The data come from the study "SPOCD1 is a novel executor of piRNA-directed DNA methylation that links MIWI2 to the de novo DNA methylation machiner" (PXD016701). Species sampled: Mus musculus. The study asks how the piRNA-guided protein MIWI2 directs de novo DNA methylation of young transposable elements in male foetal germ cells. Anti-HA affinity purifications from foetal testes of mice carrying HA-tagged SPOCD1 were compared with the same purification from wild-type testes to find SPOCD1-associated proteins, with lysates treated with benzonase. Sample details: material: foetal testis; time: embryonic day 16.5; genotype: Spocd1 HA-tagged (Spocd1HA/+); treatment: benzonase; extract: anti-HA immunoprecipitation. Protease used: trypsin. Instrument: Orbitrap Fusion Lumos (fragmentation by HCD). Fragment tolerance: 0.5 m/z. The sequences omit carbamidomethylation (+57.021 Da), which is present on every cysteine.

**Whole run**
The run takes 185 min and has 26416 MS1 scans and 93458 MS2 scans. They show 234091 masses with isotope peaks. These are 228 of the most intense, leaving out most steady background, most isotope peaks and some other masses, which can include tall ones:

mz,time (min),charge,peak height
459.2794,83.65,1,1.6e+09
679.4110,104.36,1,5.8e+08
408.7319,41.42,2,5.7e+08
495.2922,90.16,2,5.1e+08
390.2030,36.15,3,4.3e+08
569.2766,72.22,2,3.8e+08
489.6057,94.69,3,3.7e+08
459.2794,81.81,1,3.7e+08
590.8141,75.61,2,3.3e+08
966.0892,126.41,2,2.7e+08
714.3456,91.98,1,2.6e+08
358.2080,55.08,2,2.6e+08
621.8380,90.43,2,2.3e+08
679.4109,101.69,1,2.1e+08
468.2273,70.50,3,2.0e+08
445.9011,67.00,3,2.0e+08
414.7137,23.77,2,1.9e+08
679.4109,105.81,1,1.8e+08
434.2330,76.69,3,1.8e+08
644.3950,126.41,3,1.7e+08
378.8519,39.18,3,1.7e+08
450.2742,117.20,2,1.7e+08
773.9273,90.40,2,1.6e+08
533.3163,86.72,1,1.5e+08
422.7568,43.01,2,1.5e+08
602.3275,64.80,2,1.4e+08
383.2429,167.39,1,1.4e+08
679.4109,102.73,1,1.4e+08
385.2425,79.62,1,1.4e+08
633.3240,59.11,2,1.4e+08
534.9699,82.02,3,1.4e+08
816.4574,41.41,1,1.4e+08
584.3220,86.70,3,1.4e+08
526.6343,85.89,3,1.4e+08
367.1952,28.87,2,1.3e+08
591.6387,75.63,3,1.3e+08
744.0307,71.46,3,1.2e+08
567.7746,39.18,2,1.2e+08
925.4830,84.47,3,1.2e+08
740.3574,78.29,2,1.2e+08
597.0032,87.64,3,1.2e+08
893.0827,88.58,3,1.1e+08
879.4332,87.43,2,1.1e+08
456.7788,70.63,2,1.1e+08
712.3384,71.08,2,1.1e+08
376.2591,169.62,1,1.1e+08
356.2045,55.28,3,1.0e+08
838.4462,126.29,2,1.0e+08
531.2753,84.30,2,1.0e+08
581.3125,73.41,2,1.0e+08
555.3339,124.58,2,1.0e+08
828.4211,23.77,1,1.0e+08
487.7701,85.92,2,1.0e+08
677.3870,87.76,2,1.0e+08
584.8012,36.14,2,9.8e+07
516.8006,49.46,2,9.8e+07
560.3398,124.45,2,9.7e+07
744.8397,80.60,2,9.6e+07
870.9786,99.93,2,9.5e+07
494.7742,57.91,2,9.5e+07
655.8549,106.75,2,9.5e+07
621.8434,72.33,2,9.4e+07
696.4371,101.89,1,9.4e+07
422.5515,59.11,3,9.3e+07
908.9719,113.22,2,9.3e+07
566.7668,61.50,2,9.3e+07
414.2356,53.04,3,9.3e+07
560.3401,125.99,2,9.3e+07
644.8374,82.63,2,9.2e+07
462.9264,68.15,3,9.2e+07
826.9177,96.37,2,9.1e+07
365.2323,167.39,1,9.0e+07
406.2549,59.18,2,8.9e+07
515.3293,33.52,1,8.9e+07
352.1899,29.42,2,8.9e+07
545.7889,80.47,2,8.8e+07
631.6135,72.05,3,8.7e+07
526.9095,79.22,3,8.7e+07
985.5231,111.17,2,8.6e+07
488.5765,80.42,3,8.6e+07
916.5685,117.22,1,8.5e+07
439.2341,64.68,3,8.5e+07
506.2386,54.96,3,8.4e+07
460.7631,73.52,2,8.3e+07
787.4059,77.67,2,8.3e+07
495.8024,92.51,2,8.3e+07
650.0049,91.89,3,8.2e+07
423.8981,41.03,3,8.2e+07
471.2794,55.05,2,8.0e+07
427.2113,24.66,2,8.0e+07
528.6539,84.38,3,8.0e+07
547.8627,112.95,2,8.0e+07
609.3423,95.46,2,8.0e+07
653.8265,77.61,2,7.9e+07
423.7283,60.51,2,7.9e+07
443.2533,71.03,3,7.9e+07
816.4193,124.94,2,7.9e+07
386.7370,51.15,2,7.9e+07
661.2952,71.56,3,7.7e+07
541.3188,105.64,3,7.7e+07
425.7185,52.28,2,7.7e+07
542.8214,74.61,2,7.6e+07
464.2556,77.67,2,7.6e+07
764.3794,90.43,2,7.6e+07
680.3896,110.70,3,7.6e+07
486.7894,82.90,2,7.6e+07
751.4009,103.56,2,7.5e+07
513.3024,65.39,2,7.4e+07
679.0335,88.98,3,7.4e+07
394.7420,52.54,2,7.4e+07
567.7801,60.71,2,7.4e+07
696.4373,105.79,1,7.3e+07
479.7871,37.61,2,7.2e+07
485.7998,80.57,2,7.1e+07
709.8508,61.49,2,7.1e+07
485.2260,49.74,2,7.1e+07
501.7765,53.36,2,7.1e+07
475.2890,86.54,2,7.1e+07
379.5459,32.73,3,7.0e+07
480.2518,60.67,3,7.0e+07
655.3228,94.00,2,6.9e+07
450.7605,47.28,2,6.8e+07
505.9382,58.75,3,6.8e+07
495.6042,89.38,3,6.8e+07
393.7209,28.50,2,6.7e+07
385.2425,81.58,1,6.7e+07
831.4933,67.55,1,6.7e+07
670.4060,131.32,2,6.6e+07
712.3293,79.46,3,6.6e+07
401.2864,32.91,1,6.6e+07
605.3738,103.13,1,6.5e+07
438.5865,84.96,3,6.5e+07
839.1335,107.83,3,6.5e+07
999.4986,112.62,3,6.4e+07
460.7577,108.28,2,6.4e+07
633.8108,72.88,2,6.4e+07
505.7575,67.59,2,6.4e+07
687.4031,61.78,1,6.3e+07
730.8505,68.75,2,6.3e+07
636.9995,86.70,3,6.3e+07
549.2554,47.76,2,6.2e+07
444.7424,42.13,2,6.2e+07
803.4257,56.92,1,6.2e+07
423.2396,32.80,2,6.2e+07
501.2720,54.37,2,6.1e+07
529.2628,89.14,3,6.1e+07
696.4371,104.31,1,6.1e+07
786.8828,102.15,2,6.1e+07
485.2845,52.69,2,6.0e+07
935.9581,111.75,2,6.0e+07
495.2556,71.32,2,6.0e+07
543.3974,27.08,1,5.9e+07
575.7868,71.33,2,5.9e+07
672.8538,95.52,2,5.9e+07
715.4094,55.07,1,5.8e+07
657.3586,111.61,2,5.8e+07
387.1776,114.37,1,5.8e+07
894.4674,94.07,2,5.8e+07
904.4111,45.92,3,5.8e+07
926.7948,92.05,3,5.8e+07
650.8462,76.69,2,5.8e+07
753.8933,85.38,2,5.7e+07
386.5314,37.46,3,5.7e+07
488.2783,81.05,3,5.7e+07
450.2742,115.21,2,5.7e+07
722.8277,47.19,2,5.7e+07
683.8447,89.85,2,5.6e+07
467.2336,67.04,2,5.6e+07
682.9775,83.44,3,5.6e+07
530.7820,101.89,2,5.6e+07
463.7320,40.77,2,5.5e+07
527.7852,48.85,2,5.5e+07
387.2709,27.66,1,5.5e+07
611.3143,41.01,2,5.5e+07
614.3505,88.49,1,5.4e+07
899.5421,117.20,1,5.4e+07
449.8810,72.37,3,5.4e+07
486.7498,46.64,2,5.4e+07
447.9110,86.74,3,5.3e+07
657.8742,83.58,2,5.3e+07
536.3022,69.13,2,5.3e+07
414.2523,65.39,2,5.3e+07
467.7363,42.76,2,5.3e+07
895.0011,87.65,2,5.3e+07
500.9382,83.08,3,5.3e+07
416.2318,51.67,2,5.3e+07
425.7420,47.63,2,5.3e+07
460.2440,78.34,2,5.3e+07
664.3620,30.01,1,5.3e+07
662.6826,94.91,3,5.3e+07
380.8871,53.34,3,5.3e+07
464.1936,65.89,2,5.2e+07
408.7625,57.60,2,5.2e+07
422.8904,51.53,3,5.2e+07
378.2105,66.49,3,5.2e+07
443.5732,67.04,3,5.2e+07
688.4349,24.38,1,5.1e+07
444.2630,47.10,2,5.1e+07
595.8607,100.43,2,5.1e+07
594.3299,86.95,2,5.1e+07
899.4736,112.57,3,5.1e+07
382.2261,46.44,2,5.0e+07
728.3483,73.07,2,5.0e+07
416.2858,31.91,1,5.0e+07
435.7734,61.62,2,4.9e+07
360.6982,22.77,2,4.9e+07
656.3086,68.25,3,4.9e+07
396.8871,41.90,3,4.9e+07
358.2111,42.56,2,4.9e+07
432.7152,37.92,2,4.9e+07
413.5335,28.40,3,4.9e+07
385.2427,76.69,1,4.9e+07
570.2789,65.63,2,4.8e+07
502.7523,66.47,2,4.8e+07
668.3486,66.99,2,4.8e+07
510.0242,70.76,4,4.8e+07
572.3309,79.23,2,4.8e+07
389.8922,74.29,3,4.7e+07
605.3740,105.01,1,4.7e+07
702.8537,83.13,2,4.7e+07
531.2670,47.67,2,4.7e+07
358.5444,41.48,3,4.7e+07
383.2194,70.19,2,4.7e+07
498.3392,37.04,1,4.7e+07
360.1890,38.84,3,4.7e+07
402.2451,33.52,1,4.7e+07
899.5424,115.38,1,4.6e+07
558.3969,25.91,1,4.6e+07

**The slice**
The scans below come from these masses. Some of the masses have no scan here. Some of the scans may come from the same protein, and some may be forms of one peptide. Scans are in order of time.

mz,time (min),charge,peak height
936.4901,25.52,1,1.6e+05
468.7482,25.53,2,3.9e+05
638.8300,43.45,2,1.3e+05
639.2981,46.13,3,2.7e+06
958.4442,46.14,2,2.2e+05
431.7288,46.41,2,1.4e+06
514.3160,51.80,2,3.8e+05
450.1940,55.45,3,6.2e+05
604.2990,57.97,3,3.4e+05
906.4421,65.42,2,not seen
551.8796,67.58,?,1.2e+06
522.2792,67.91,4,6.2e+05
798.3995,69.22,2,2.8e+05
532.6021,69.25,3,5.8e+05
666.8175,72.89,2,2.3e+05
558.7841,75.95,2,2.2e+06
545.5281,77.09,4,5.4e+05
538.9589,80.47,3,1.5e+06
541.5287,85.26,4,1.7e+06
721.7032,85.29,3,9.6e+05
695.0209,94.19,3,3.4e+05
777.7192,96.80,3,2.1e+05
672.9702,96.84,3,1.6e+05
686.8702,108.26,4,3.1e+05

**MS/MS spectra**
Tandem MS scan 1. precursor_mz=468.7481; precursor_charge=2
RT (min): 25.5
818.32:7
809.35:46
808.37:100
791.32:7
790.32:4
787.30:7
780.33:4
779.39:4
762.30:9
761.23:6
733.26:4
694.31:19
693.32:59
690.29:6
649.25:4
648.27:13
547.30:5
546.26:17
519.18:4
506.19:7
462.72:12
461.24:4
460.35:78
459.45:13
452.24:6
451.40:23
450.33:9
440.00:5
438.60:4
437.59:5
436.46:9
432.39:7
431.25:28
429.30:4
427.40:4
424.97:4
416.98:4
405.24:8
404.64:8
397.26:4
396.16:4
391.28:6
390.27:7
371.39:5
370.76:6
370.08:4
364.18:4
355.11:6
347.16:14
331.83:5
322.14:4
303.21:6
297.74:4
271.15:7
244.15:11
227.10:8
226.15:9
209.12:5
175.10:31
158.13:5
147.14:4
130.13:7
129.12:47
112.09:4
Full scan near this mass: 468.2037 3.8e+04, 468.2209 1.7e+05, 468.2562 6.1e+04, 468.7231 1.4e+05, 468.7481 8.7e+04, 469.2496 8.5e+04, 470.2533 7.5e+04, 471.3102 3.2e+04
Assignments:
- y1 +R, 175.10
- y2 +K, 303.21
- y3 +Q, 431.25
- y4 +D, 546.26
- y5 +F, 693.32
- y5^2, 347.16
- y6 +D, 808.37
- b2 +KD, 244.15
- b4 +FD, 506.19
- b6 +QK, 762.30
- y1-17, 158.13
- y6-18, 790.32
- y6-17, 791.32
- b2-18, 226.15
- y3 13C, 432.39
- y4 13C, 547.30
- y5 13C, 694.31
- y6 13C, 809.35
First choice: KDFDQKR
Estimated confidence: 99%
Other candidates: none found
From: Ribosomal oxygenase 2 (Riox2, Q8CD15)

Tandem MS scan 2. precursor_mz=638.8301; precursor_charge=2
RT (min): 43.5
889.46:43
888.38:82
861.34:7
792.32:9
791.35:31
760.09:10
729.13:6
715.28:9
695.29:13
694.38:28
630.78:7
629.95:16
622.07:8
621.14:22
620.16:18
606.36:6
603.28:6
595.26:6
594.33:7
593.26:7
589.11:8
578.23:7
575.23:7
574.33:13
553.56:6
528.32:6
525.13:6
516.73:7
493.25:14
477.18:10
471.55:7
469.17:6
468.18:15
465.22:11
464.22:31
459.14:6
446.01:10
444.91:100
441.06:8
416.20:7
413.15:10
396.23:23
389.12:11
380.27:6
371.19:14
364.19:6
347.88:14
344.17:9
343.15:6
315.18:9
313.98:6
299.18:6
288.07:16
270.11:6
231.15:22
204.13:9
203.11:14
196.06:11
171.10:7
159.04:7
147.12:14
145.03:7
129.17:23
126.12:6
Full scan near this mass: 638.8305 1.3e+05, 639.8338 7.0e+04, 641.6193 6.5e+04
Assignments:
- y1 +K, 147.12
- y3 +PA, 315.18
- y6^2 +PGQ, 299.18
- y7 +P, 694.38
- y7^2, 347.88
- y8 +P, 791.35
- y8^2, 396.23
- y9 +P, 888.38
- y9^2, 444.91
- b2 +TE, 231.15
- b3 +G, 288.07
- b4 +T, 389.12
- b3-18, 270.11
- b4-18, 371.19
- b5-18, 468.18
- a2, 203.11
- p-18^2, 629.95
- y7 13C, 695.29
- y8 13C, 792.32
- y9 13C, 889.46
First choice: TEGTPPPPGQPAK
Estimated confidence: 98%
Other candidates: none found
From: HECT domain E3 ubiquitin protein ligase 4 (Hectd4, E9Q2E4)

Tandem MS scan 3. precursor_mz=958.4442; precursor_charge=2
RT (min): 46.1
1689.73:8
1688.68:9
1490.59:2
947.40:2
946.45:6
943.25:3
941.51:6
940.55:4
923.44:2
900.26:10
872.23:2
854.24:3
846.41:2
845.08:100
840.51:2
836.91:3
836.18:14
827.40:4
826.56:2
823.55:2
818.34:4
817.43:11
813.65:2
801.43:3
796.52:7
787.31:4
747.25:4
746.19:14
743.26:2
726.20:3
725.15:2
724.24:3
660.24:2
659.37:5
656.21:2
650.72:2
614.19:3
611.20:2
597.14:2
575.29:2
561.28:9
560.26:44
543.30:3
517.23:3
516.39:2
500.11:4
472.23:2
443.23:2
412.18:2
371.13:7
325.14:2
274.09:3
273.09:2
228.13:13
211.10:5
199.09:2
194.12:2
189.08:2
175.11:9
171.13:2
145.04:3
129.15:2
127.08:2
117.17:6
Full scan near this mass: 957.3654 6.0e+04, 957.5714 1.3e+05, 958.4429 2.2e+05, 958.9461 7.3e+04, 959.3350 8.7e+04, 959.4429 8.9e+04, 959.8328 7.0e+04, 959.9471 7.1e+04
Assignments:
- y1 +R, 175.11
- y4 +PCK, 560.26
- y5 +V, 659.37
- y7 +AS, 817.43
- y8 +E, 946.45
- y13, 1490.59
- y14^2 +T, 796.52
- y15 +P, 1688.68
- y15^2, 845.08
- b2 +VQ, 228.13
- b3 +P, 325.14
- y4-17, 543.30
- y14-18^2, 787.31
- y15-18^2, 836.18
- b2-17, 211.10
- y6 or y13^2, 746.19
- y16-18^2 or y16-17^2, 900.26
- y4 13C, 561.28
- y5 13C, 660.24
- y7 13C, 818.34
- y8 13C, 947.40
- y15 13C, 1689.73
First choice: VQPTGDENEEASVPCKR
Estimated confidence: 99%
Other candidates: none found
From: Ribosomal oxygenase 2 (Riox2, Q8CD15)

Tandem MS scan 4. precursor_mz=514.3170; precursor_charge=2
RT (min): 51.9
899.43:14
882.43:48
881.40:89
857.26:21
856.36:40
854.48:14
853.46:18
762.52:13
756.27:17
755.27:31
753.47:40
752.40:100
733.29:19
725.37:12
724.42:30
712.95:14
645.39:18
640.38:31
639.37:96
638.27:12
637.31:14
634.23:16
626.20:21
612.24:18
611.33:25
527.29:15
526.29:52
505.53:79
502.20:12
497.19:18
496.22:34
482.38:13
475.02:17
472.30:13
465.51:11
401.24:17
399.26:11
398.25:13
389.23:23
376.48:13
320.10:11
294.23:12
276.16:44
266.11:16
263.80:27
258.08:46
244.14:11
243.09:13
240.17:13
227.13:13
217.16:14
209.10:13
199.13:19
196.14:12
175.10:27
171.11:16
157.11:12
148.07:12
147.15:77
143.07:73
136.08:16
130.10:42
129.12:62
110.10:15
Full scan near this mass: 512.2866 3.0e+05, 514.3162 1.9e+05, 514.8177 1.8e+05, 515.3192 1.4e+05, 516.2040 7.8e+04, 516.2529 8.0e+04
Assignments:
- y1 +K, 147.15
- y2 +E, 276.16
- y3 +L, 389.23
- y4 +I, 502.20
- b3 +RQL, 398.25
- b4 +Q, 526.29
- b5 +I, 639.37
- b6 +L, 752.40
- b7 +E, 881.40
- a1, 129.12
- a5, 611.33
- a6, 724.42
- y7-18 or a7, 853.46
- p-18^2, 505.53
- b4 13C, 527.29
- b5 13C, 640.38
- b6 13C, 753.47
- b7 13C, 882.43
First choice: RQLQILEK
Estimated confidence: 80%
Other candidates: none found

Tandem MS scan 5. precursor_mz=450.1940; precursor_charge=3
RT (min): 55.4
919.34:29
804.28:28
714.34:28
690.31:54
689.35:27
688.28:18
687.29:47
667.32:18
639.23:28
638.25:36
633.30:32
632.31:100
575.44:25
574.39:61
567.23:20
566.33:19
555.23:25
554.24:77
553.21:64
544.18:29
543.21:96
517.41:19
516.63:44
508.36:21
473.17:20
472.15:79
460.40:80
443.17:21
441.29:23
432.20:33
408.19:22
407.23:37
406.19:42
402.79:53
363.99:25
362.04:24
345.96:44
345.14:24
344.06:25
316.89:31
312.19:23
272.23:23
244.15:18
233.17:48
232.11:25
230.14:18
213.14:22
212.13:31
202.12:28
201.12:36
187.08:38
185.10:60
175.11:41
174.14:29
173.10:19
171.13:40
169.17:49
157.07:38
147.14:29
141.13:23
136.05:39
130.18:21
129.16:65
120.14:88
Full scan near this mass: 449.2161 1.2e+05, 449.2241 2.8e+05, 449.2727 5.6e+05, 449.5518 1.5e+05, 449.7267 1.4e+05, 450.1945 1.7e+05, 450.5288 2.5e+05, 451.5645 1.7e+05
Assignments:
- y1 +R, 175.11
- y2 +H, 312.19
- y3 +C, 472.15
- y4 +A, 543.21
- y4^2, 272.23
- y5 +F, 690.31
- y5^2, 345.96
- y6 +N, 804.28
- y6^2, 402.79
- y7 +D, 919.34
- y7^2, 460.40
- y8^2 +L, 516.63
- y9^2 +D, 574.39
- a2, 174.14
- y1-18 or y2^2, 157.07
- imm(F), 120.14
- y3 13C, 473.17
- y4 13C, 544.18
First choice: NSDLDNFACHR
Estimated confidence: 99%
Other candidates: none found
From: F-box/WD repeat-containing protein 8 (Fbxw8, Q8BIA4)

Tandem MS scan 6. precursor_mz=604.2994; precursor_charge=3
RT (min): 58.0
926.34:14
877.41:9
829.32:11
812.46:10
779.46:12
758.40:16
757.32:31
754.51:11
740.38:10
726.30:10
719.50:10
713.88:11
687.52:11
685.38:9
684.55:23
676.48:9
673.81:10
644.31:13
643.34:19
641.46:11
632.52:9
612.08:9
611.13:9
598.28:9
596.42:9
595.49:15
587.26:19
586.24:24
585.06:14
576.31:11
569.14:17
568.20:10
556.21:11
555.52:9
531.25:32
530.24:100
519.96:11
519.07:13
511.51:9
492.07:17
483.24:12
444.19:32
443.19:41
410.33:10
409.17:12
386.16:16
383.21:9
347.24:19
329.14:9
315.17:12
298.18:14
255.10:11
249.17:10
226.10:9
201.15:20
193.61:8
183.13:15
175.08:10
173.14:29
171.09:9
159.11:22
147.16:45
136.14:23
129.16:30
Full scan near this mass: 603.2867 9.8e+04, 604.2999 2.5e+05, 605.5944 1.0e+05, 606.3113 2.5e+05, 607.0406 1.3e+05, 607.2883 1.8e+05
Assignments:
- y1 +R, 175.08
- y4 +PGG, 386.16
- y4^2, 193.61
- y5 +G, 443.19
- y6 +S, 530.24
- y7 +L, 643.34
- y8 +N, 757.32
- b2 +WK, 315.17
- b5 +EPG, 598.28
- b8 +SSG, 829.32
- b9 +P, 926.34
- b12^2 +QNL, 641.46
- y6 13C, 531.25
- y8 13C, 758.40
First choice: WKEPGSSGPQNLSGPGGR
Estimated confidence: 99%
Other candidates: none found
From: Nonsense-mediated mRNA decay factor SMG9 (Smg9, Q9DB90)

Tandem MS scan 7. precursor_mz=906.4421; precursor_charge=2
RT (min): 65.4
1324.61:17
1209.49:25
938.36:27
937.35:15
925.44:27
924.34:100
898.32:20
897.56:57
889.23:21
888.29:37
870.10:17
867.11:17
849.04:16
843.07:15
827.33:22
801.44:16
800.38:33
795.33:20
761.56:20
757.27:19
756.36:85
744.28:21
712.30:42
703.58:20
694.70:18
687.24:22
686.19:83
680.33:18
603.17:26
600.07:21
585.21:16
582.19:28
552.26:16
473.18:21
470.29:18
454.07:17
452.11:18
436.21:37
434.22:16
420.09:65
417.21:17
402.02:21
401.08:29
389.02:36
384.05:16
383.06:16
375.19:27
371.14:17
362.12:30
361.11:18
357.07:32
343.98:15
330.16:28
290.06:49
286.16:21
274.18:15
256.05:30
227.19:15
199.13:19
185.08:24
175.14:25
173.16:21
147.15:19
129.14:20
Assignments:
- y5, 473.18
- y8 +PGE, 756.36
- y9 +A, 827.33
- y10 +P, 924.34
- y13 +PTS, 1209.49
- y14 +D, 1324.61
- b3 +TTA, 274.18
- b4 +T, 375.19
- b6 +LD, 603.17
- b9 +PTS, 888.29
- b2-18, 185.08
- b3-18, 256.05
- b4-18, 357.07
- b5-18, 470.29
- y1 or a2, 175.14
- b6-18 or y6-17, 585.21
- p-18^2, 897.56
- y8 13C, 757.27
- b9 13C, 889.23
- y10 13C, 925.44
First choice: TTATLDPTSPAPGEGPSGR
Estimated confidence: 99%
Other candidates: none found
From: TCF3 fusion partner homolog (Tfpt, Q3U1J1)

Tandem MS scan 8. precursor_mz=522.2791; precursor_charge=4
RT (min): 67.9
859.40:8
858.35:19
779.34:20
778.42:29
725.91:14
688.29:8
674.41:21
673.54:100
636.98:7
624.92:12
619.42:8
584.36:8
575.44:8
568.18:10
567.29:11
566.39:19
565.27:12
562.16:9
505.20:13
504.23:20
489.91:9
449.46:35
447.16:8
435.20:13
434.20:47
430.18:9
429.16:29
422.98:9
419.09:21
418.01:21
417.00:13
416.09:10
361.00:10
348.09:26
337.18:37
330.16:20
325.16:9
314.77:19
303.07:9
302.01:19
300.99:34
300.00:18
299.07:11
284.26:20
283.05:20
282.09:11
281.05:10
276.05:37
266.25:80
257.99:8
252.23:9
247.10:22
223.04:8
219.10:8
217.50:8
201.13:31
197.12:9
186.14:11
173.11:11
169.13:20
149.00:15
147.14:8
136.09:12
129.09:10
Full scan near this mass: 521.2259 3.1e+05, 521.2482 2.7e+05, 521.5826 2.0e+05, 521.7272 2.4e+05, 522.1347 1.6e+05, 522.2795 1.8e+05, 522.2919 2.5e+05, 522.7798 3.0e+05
Assignments:
- y1 +K, 147.14
- y2 +E, 276.05
- y6, 778.42
- y9^2 +QKD, 575.44
- y10^2 +V, 624.92
- y11^2 +P, 673.54
- y11^3, 449.46
- b3 +HAQ, 337.18
- b3^2, 169.13
- b4 +P, 434.20
- b4^2, 217.50
- b5^2 +P, 266.25
- b6^2 +P, 314.77
- y1-18, 129.09
- imm(Y), 136.09
- b4 13C, 435.20
First choice: HAQPPPLPVQKDPELYEK
Estimated confidence: 99%
Other candidates: none found
From: SR-related and CTD-associated factor 8 (Scaf8, Q6DID3)

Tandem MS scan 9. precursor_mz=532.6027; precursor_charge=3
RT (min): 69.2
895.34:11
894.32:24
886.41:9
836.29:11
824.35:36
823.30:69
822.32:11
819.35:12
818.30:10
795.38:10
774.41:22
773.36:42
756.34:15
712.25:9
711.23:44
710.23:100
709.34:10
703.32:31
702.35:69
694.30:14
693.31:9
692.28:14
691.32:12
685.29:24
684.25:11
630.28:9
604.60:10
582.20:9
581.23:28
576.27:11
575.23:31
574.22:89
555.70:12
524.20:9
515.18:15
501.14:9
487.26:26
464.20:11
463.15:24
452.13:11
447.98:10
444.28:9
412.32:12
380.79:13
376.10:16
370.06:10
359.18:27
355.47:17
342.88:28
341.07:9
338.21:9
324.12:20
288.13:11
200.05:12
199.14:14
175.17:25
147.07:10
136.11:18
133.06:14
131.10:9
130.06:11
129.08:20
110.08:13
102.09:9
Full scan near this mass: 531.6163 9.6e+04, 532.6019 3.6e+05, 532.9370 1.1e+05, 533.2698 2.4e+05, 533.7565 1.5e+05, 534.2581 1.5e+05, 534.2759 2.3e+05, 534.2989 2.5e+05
Assignments:
- y1 +R, 175.17
- y2 +L, 288.13
- y3 +A, 359.18
- y4 +Q, 487.26
- y5 +S, 574.22
- y6 +Q, 702.35
- y7 +A, 773.36
- y8 +L, 886.41
- b2 +HW, 324.12
- b3 +Q, 452.13
- b4 +E, 581.23
- b5 +E, 710.23
- b6 +L, 823.30
- b6^2, 412.32
- b7 +A, 894.32
- b9^2 +QS, 555.70
- y5 13C, 575.23
- b4 13C, 582.20
- y6 13C, 703.32
- b5 13C, 711.23
- y7 13C, 774.41
- b6 13C, 824.35
- b7 13C, 895.34
First choice: HWQEELAQSQALR
Estimated confidence: 99%
Other candidates: none found
From: F-box/WD repeat-containing protein 8 (Fbxw8, Q8BIA4)

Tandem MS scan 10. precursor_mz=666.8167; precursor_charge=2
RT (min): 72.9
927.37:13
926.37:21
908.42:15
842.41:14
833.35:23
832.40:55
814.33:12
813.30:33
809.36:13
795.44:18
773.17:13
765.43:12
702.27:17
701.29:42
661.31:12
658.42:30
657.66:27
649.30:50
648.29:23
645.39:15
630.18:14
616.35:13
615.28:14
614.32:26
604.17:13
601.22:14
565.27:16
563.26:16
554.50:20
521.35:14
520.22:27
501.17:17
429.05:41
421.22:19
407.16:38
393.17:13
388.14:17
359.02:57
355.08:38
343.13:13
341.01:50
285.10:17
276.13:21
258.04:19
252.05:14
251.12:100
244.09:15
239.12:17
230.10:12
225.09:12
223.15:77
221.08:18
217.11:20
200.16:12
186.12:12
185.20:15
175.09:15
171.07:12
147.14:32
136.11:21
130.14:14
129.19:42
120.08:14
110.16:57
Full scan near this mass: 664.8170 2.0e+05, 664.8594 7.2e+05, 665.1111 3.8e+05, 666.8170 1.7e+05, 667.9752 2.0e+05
Assignments:
- y1 +K, 147.14
- y2 +E, 276.13
- y3 +M, 407.16
- y4 +I, 520.22
- y7 +ICD, 908.42
- b2 +HL, 251.12
- b7, 813.30
- b8 +I, 926.37
- a2, 223.15
- y6 or b7-18, 795.44
- p-18^2, 657.66
- b7 13C, 814.33
- b8 13C, 927.37
First choice: HLSSICDIMEK
Estimated confidence: 99%
Other candidates: none found
From: HECT domain E3 ubiquitin protein ligase 4 (Hectd4, E9Q2E4)

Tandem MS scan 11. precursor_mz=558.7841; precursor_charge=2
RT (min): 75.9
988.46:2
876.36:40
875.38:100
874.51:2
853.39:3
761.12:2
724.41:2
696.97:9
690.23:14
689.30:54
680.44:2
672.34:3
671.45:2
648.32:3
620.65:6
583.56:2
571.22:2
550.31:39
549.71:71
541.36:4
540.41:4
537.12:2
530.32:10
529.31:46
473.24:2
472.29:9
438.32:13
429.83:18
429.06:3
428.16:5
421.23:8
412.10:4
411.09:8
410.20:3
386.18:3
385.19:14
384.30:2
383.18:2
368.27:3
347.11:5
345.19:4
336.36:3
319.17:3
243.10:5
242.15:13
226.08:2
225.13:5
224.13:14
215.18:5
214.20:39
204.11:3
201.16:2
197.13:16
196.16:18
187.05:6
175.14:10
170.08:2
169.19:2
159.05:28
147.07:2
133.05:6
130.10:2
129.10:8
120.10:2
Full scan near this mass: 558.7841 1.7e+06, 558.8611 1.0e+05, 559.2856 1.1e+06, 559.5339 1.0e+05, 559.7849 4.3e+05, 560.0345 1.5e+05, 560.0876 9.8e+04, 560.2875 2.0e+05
Assignments:
- y1 +R, 175.14
- y3 +PI, 385.19
- y4 +S, 472.29
- y5 +G, 529.31
- y6 +C, 689.30
- y6^2, 345.19
- y7 +W, 875.38
- y7^2, 438.32
- y8 +I, 988.46
- b2 +QI, 242.15
- b3 +W, 428.16
- y3-17, 368.27
- y6-17, 672.34
- b2-18, 224.13
- b3-18, 410.20
- b3-17, 411.09
- b4-17, 571.22
- a2, 214.20
- p-18^2, 549.71
- imm(W), 159.05
- y3 13C, 386.18
- y4 13C, 473.24
- y5 13C, 530.32
- y6 13C, 690.23
- y7 13C, 876.36
First choice: QIWCGSPIR
Estimated confidence: 99%
Other candidates: none found
From: Ribosomal oxygenase 2 (Riox2, Q8CD15)

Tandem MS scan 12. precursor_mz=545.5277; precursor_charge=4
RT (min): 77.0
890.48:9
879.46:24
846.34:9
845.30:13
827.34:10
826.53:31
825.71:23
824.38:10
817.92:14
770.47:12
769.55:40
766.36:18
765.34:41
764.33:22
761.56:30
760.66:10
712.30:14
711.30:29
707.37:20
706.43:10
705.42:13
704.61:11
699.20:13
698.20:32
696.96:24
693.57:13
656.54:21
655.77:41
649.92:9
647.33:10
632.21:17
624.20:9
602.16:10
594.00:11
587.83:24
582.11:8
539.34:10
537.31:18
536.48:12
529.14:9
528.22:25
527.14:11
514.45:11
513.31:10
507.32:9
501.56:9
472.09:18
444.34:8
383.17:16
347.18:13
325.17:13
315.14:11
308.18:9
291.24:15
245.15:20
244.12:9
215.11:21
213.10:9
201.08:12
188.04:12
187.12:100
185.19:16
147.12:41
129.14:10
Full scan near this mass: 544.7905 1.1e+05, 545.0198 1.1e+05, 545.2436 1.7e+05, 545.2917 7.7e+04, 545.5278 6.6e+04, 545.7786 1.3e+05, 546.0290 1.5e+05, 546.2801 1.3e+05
Assignments:
- y1 +K, 147.12
- y4 +DM[+15.9949]K, 537.31
- y5 +S, 624.20
- y6 +S, 711.30
- y7 +L, 824.38
- y13^2, 769.55
- y17^3, 655.77
- b2 +TL, 215.11
- b16^2, 879.46
- b4-18, 383.17
- a2, 187.12
- y6 13C, 712.30
First choice: TLADQLEGREELLSSDM[+15.9949]KK
Estimated confidence: 99%
Other candidates: none found
From: Ribosomal oxygenase 2 (Riox2, Q8CD15)

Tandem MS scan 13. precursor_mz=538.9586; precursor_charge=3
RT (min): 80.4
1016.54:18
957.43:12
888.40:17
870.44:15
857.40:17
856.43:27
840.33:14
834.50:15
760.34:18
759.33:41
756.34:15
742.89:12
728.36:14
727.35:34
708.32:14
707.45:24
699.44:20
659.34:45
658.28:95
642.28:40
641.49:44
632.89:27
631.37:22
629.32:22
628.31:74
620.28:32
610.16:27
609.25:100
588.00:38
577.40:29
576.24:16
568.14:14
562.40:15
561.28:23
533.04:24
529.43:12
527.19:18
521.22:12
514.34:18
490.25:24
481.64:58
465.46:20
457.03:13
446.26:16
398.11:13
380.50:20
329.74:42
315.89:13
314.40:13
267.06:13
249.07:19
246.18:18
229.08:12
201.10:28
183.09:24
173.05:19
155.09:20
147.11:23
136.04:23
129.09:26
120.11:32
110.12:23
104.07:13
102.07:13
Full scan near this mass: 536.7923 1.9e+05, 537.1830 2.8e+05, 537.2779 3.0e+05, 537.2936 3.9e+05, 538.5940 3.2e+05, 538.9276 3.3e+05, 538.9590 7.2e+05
Assignments:
- y4, 490.25
- y5 +A, 561.28
- y6 +P, 658.28
- y6^2, 329.74
- y7 +T, 759.33
- y8 +E, 888.40
- b3^2 +RML, 201.10
- b4 +L, 514.34
- b5 +N, 628.31
- b6 +V, 727.35
- b7 +E, 856.43
- b8 +T, 957.43
- a1, 129.09
- p-18^3, 533.04
- imm(M), 104.07
- b5 13C, 629.32
- y6 13C, 659.34
- b6 13C, 728.36
- y7 13C, 760.34
- b7 13C, 857.40
First choice: RMLLNVETPADVTR
Estimated confidence: 99%
Other candidates: none found
From: Ribosomal oxygenase 2 (Riox2, Q8CD15)

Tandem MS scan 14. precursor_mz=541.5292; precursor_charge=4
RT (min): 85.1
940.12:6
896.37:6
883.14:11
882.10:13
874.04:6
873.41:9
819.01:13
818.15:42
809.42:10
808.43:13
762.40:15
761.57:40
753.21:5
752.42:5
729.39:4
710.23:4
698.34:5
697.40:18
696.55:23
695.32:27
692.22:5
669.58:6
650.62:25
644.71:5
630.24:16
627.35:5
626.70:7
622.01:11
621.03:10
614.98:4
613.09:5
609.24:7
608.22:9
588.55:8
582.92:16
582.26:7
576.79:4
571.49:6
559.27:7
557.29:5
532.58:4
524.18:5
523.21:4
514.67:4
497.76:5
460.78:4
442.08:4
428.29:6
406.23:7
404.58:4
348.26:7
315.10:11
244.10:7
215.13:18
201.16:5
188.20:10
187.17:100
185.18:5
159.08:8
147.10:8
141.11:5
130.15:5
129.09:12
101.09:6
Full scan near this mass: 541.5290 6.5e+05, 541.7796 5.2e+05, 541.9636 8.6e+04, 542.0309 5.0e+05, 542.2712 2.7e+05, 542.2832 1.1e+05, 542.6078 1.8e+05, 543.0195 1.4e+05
Against scan 12, the neutral mass is about 15.99 Da lighter. Shared peaks include scan 12's b2 and y1. Shifted by that mass, divided by the ion's charge: that scan's y5 to 608.22, y6 to 695.32, y7 to 808.43, y13^2 to 761.57, y17^3 to 650.62.
Assignments:
- y1 +K, 147.10
- y3 +MK, 406.23
- y5 +SD, 608.22
- y6 +S, 695.32
- y7 +L, 808.43
- y13^2, 761.57
- y14^2 +L, 818.15
- y15^2 +Q, 882.10
- y15^3, 588.55
- y17^3 +AD, 650.62
- b2 +TL, 215.13
- b10^2, 557.29
- b11^2 +E, 622.01
- y1-18, 129.09
- a2, 187.17
First choice: TLADQLEGREELLSSDMKK
Estimated confidence: 99%
Other candidates: none found
From: Ribosomal oxygenase 2 (Riox2, Q8CD15)

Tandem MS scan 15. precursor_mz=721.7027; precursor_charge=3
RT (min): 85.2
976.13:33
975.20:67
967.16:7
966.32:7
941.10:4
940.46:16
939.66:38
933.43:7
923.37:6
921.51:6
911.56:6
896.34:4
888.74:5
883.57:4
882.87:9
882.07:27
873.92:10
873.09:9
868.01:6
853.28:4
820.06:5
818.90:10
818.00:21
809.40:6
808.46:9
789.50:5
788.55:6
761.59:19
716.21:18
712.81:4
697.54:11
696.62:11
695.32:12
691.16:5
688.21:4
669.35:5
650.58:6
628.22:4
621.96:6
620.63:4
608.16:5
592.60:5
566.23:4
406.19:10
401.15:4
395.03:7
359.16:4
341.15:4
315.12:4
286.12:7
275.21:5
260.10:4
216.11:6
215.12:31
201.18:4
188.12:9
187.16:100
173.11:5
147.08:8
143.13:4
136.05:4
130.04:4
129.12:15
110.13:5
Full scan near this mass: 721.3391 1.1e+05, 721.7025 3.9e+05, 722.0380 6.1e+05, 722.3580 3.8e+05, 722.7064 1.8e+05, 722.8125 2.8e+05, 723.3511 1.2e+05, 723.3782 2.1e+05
The same neutral mass as scan 14, at another charge and at about the same time. Recurring here: scan 14's b11^2, y1, y3, y6, y7, y13^2, y14^2 and y15^2.
Assignments:
- y1 +K, 147.08
- y2 +K, 275.21
- y3 +M, 406.19
- y6 +SSD, 695.32
- y7 +L, 808.46
- y8 +L, 921.51
- y12^2, 696.62
- y13^2 +E, 761.59
- y14^2 +L, 818.00
- y15^2 +Q, 882.07
- y16^2 +D, 939.66
- y17^2 +A, 975.20
- b2 +TL, 215.12
- b3 +A, 286.12
- b4 +D, 401.15
- b11^2, 621.96
- y1-18, 129.12
- y15-18^2, 873.09
- a2, 187.16
- y7 13C, 809.40
First choice: TLADQLEGREELLSSDMKK
Estimated confidence: 99%
Other candidates: none found
From: Ribosomal oxygenase 2 (Riox2, Q8CD15)

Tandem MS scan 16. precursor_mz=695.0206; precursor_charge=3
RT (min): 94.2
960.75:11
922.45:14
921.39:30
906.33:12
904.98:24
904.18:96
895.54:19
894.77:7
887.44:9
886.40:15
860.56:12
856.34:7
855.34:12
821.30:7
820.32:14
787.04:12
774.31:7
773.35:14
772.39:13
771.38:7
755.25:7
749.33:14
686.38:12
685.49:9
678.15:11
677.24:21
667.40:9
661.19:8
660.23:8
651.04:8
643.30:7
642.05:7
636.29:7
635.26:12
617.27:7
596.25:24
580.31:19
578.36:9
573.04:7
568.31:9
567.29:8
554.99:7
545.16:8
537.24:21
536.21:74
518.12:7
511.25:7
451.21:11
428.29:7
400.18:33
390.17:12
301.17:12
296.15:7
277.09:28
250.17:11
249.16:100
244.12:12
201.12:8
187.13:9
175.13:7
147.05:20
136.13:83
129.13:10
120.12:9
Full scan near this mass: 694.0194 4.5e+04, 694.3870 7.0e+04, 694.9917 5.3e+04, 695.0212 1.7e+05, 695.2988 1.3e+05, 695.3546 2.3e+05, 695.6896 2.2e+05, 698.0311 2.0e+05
Assignments:
- y1 +K, 147.05
- y4 +PYE, 536.21
- y5 +V, 635.26
- y6 +N, 749.33
- y7 +A, 820.32
- y8 +T, 921.39
- y12^2, 686.38
- y14^2 +NS, 787.04
- y15^2 +F, 860.56
- y16^2 +S, 904.18
- b2 +YL, 277.09
- b4 +SF, 511.25
- y5-18, 617.27
- a2, 249.16
- b16-18^2 or y16-17^2, 895.54
- imm(F), 120.12
- imm(Y), 136.13
- y4 13C, 537.24
- y8 13C, 922.45
First choice: YLSFNSHSLITANVPYEK
Estimated confidence: 99%
Other candidates: none found
From: F-box/WD repeat-containing protein 8 (Fbxw8, Q8BIA4)

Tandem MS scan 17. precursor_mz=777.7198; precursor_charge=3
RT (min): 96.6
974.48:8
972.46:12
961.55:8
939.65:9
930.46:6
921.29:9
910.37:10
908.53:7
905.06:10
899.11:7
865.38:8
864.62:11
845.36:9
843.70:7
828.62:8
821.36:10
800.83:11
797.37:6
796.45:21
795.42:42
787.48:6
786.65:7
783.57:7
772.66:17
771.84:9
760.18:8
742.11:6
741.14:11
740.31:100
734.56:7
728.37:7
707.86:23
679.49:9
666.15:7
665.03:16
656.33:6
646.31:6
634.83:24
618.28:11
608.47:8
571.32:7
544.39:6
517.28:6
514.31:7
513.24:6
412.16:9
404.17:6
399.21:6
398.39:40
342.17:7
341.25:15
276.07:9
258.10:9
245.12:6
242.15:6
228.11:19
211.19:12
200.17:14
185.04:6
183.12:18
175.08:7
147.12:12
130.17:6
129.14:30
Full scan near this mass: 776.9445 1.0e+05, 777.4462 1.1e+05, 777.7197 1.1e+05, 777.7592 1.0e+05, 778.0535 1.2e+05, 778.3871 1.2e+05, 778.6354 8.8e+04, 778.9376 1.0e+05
Assignments:
- y1 +R, 175.08
- y4 +QLP, 513.24
- y7 +PGK, 795.42
- y7^2, 398.39
- y8 +D, 910.37
- y14^2, 772.66
- y15^2 +G, 800.83
- y19^3, 707.86
- y20^3 +P, 740.31
- b2 +LP, 211.19
- a2, 183.12
- p-18^3, 771.84
- y7 13C, 796.45
First choice: LPPFFEGNGTETMDPGKQLPR
Estimated confidence: 90%
Other candidates: none found
From: Ribosomal oxygenase 2 (Riox2, Q8CD15)

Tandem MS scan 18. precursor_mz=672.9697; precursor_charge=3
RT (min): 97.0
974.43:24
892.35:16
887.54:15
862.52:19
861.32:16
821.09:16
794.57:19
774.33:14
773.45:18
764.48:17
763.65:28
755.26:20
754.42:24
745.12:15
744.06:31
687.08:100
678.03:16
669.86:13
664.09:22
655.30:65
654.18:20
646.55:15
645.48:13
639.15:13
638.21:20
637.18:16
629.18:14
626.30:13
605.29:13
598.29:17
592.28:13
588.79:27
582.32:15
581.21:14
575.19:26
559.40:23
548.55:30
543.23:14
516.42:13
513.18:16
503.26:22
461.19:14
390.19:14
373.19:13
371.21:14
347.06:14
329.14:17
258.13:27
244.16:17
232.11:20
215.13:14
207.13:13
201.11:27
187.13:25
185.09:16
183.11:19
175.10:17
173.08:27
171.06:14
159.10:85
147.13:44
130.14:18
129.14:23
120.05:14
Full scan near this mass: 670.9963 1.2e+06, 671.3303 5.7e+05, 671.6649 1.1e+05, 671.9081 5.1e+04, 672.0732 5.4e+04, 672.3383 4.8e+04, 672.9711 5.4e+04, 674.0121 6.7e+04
Assignments:
- y1 +R, 175.10
- y2 +G, 232.11
- y3 +N[+0.9840], 347.06
- y4 +N, 461.19
- y5 +H, 598.29
- y10^2, 588.79
- y11^2 +V, 638.21
- y12^2 +P, 687.08
- y13^2 +N, 744.06
- y14^2 +T, 794.57
- y15^2 +W, 887.54
- b2 +DG, 173.08
- b3 +A, 244.16
- y2-17, 215.13
- y3-18, 329.14
- y5-17, 581.21
- b5-18, 513.18
- imm(F), 120.05
- imm(W), 159.10
First choice: DGAWTNPVGTCLFHNN[+0.9840]GR
Estimated confidence: 95%
Other candidates: none found
From: HECT domain E3 ubiquitin protein ligase 4 (Hectd4, E9Q2E4)

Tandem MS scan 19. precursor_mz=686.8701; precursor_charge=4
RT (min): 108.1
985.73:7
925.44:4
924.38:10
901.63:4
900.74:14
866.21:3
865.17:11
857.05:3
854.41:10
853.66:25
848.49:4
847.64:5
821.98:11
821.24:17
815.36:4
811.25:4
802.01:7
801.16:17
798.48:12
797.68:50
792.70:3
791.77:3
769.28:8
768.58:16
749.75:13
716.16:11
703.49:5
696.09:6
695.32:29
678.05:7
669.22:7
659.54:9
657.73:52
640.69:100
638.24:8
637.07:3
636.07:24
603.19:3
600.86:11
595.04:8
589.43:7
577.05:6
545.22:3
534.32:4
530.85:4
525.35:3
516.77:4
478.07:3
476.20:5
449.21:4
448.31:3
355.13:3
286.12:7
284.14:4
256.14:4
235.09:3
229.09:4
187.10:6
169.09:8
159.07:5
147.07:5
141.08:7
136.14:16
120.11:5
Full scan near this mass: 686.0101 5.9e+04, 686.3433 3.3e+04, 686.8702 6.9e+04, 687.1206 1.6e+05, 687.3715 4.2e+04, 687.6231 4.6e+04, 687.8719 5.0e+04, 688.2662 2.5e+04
Assignments:
- y13^2, 659.54
- y14^2 +L, 716.16
- y16^2 +GL, 801.16
- y17^2 +Q, 865.17
- y18^2 +A, 900.74
- y18^3, 600.86
- y21^3 +LGL, 695.32
- y22^3 +Y, 749.75
- y23^3 +G, 768.58
- y24^3 +S, 797.68
- y25^3 +A, 821.24
- y26^3 +P, 853.66
- b2 +GE, 187.10
- b3 +P, 284.14
- b4 +A, 355.13
- b2-18, 169.09
- a2, 159.07
- a3, 256.14
- y12^2 or y18-18^3, 595.04
- b14^2 or y20^3, 657.73
- imm(Y), 136.14
First choice: GEPASGYLGLAQGLLEGAGRPPAPRPGR
Estimated confidence: 99%
Other candidates: none found
From: F-box/WD repeat-containing protein 8 (Fbxw8, Q8BIA4)

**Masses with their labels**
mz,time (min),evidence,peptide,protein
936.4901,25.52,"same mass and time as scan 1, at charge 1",KDFDQKR,Riox2
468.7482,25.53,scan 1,KDFDQKR,Riox2
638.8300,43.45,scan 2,TEGTPPPPGQPAK,Hectd4
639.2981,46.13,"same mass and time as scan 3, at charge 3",VQPTGDENEEASVPCKR,Riox2
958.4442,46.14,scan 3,VQPTGDENEEASVPCKR,Riox2
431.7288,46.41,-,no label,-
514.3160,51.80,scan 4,RQLQILEK (uncertain),-
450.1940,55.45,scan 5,NSDLDNFACHR,Fbxw8
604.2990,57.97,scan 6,WKEPGSSGPQNLSGPGGR,Smg9
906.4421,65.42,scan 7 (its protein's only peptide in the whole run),TTATLDPTSPAPGEGPSGR,Tfpt (rests on one peptide)
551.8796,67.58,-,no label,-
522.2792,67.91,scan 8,HAQPPPLPVQKDPELYEK,Scaf8
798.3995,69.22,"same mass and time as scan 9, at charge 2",HWQEELAQSQALR,Fbxw8
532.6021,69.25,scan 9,HWQEELAQSQALR,Fbxw8
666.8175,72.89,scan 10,HLSSICDIMEK,Hectd4
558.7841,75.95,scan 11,QIWCGSPIR,Riox2
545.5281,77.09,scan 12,TLADQLEGREELLSSDM[+15.9949]KK,Riox2
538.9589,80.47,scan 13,RMLLNVETPADVTR,Riox2
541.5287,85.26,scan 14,TLADQLEGREELLSSDMKK,Riox2
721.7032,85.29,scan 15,TLADQLEGREELLSSDMKK,Riox2
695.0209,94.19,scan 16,YLSFNSHSLITANVPYEK,Fbxw8
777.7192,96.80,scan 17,LPPFFEGNGTETMDPGKQLPR,Riox2
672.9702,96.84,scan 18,DGAWTNPVGTCLFHNN[+0.9840]GR,Hectd4
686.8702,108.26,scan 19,GEPASGYLGLAQGLLEGAGRPPAPRPGR,Fbxw8

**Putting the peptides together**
- Scans 1, 3, 11, 12, 13, 14, 15 and 17: 6 peptides of Ribosomal oxygenase 2 (Riox2, Q8CD15). These scans cover residues 5-21, 126-132, 293-306, 314-332, 339-359 and 429-437 of its 465 residues.
- Scans 2, 10 and 18: 3 peptides of HECT domain E3 ubiquitin protein ligase 4 (Hectd4, E9Q2E4). These scans cover residues 700-710, 2449-2466 and 2500-2512 of its 4418 residues.
- Scans 5, 9, 16 and 19: 4 peptides of F-box/WD repeat-containing protein 8 (Fbxw8, Q8BIA4). These scans cover residues 12-24, 46-73, 519-536 and 540-550 of its 598 residues.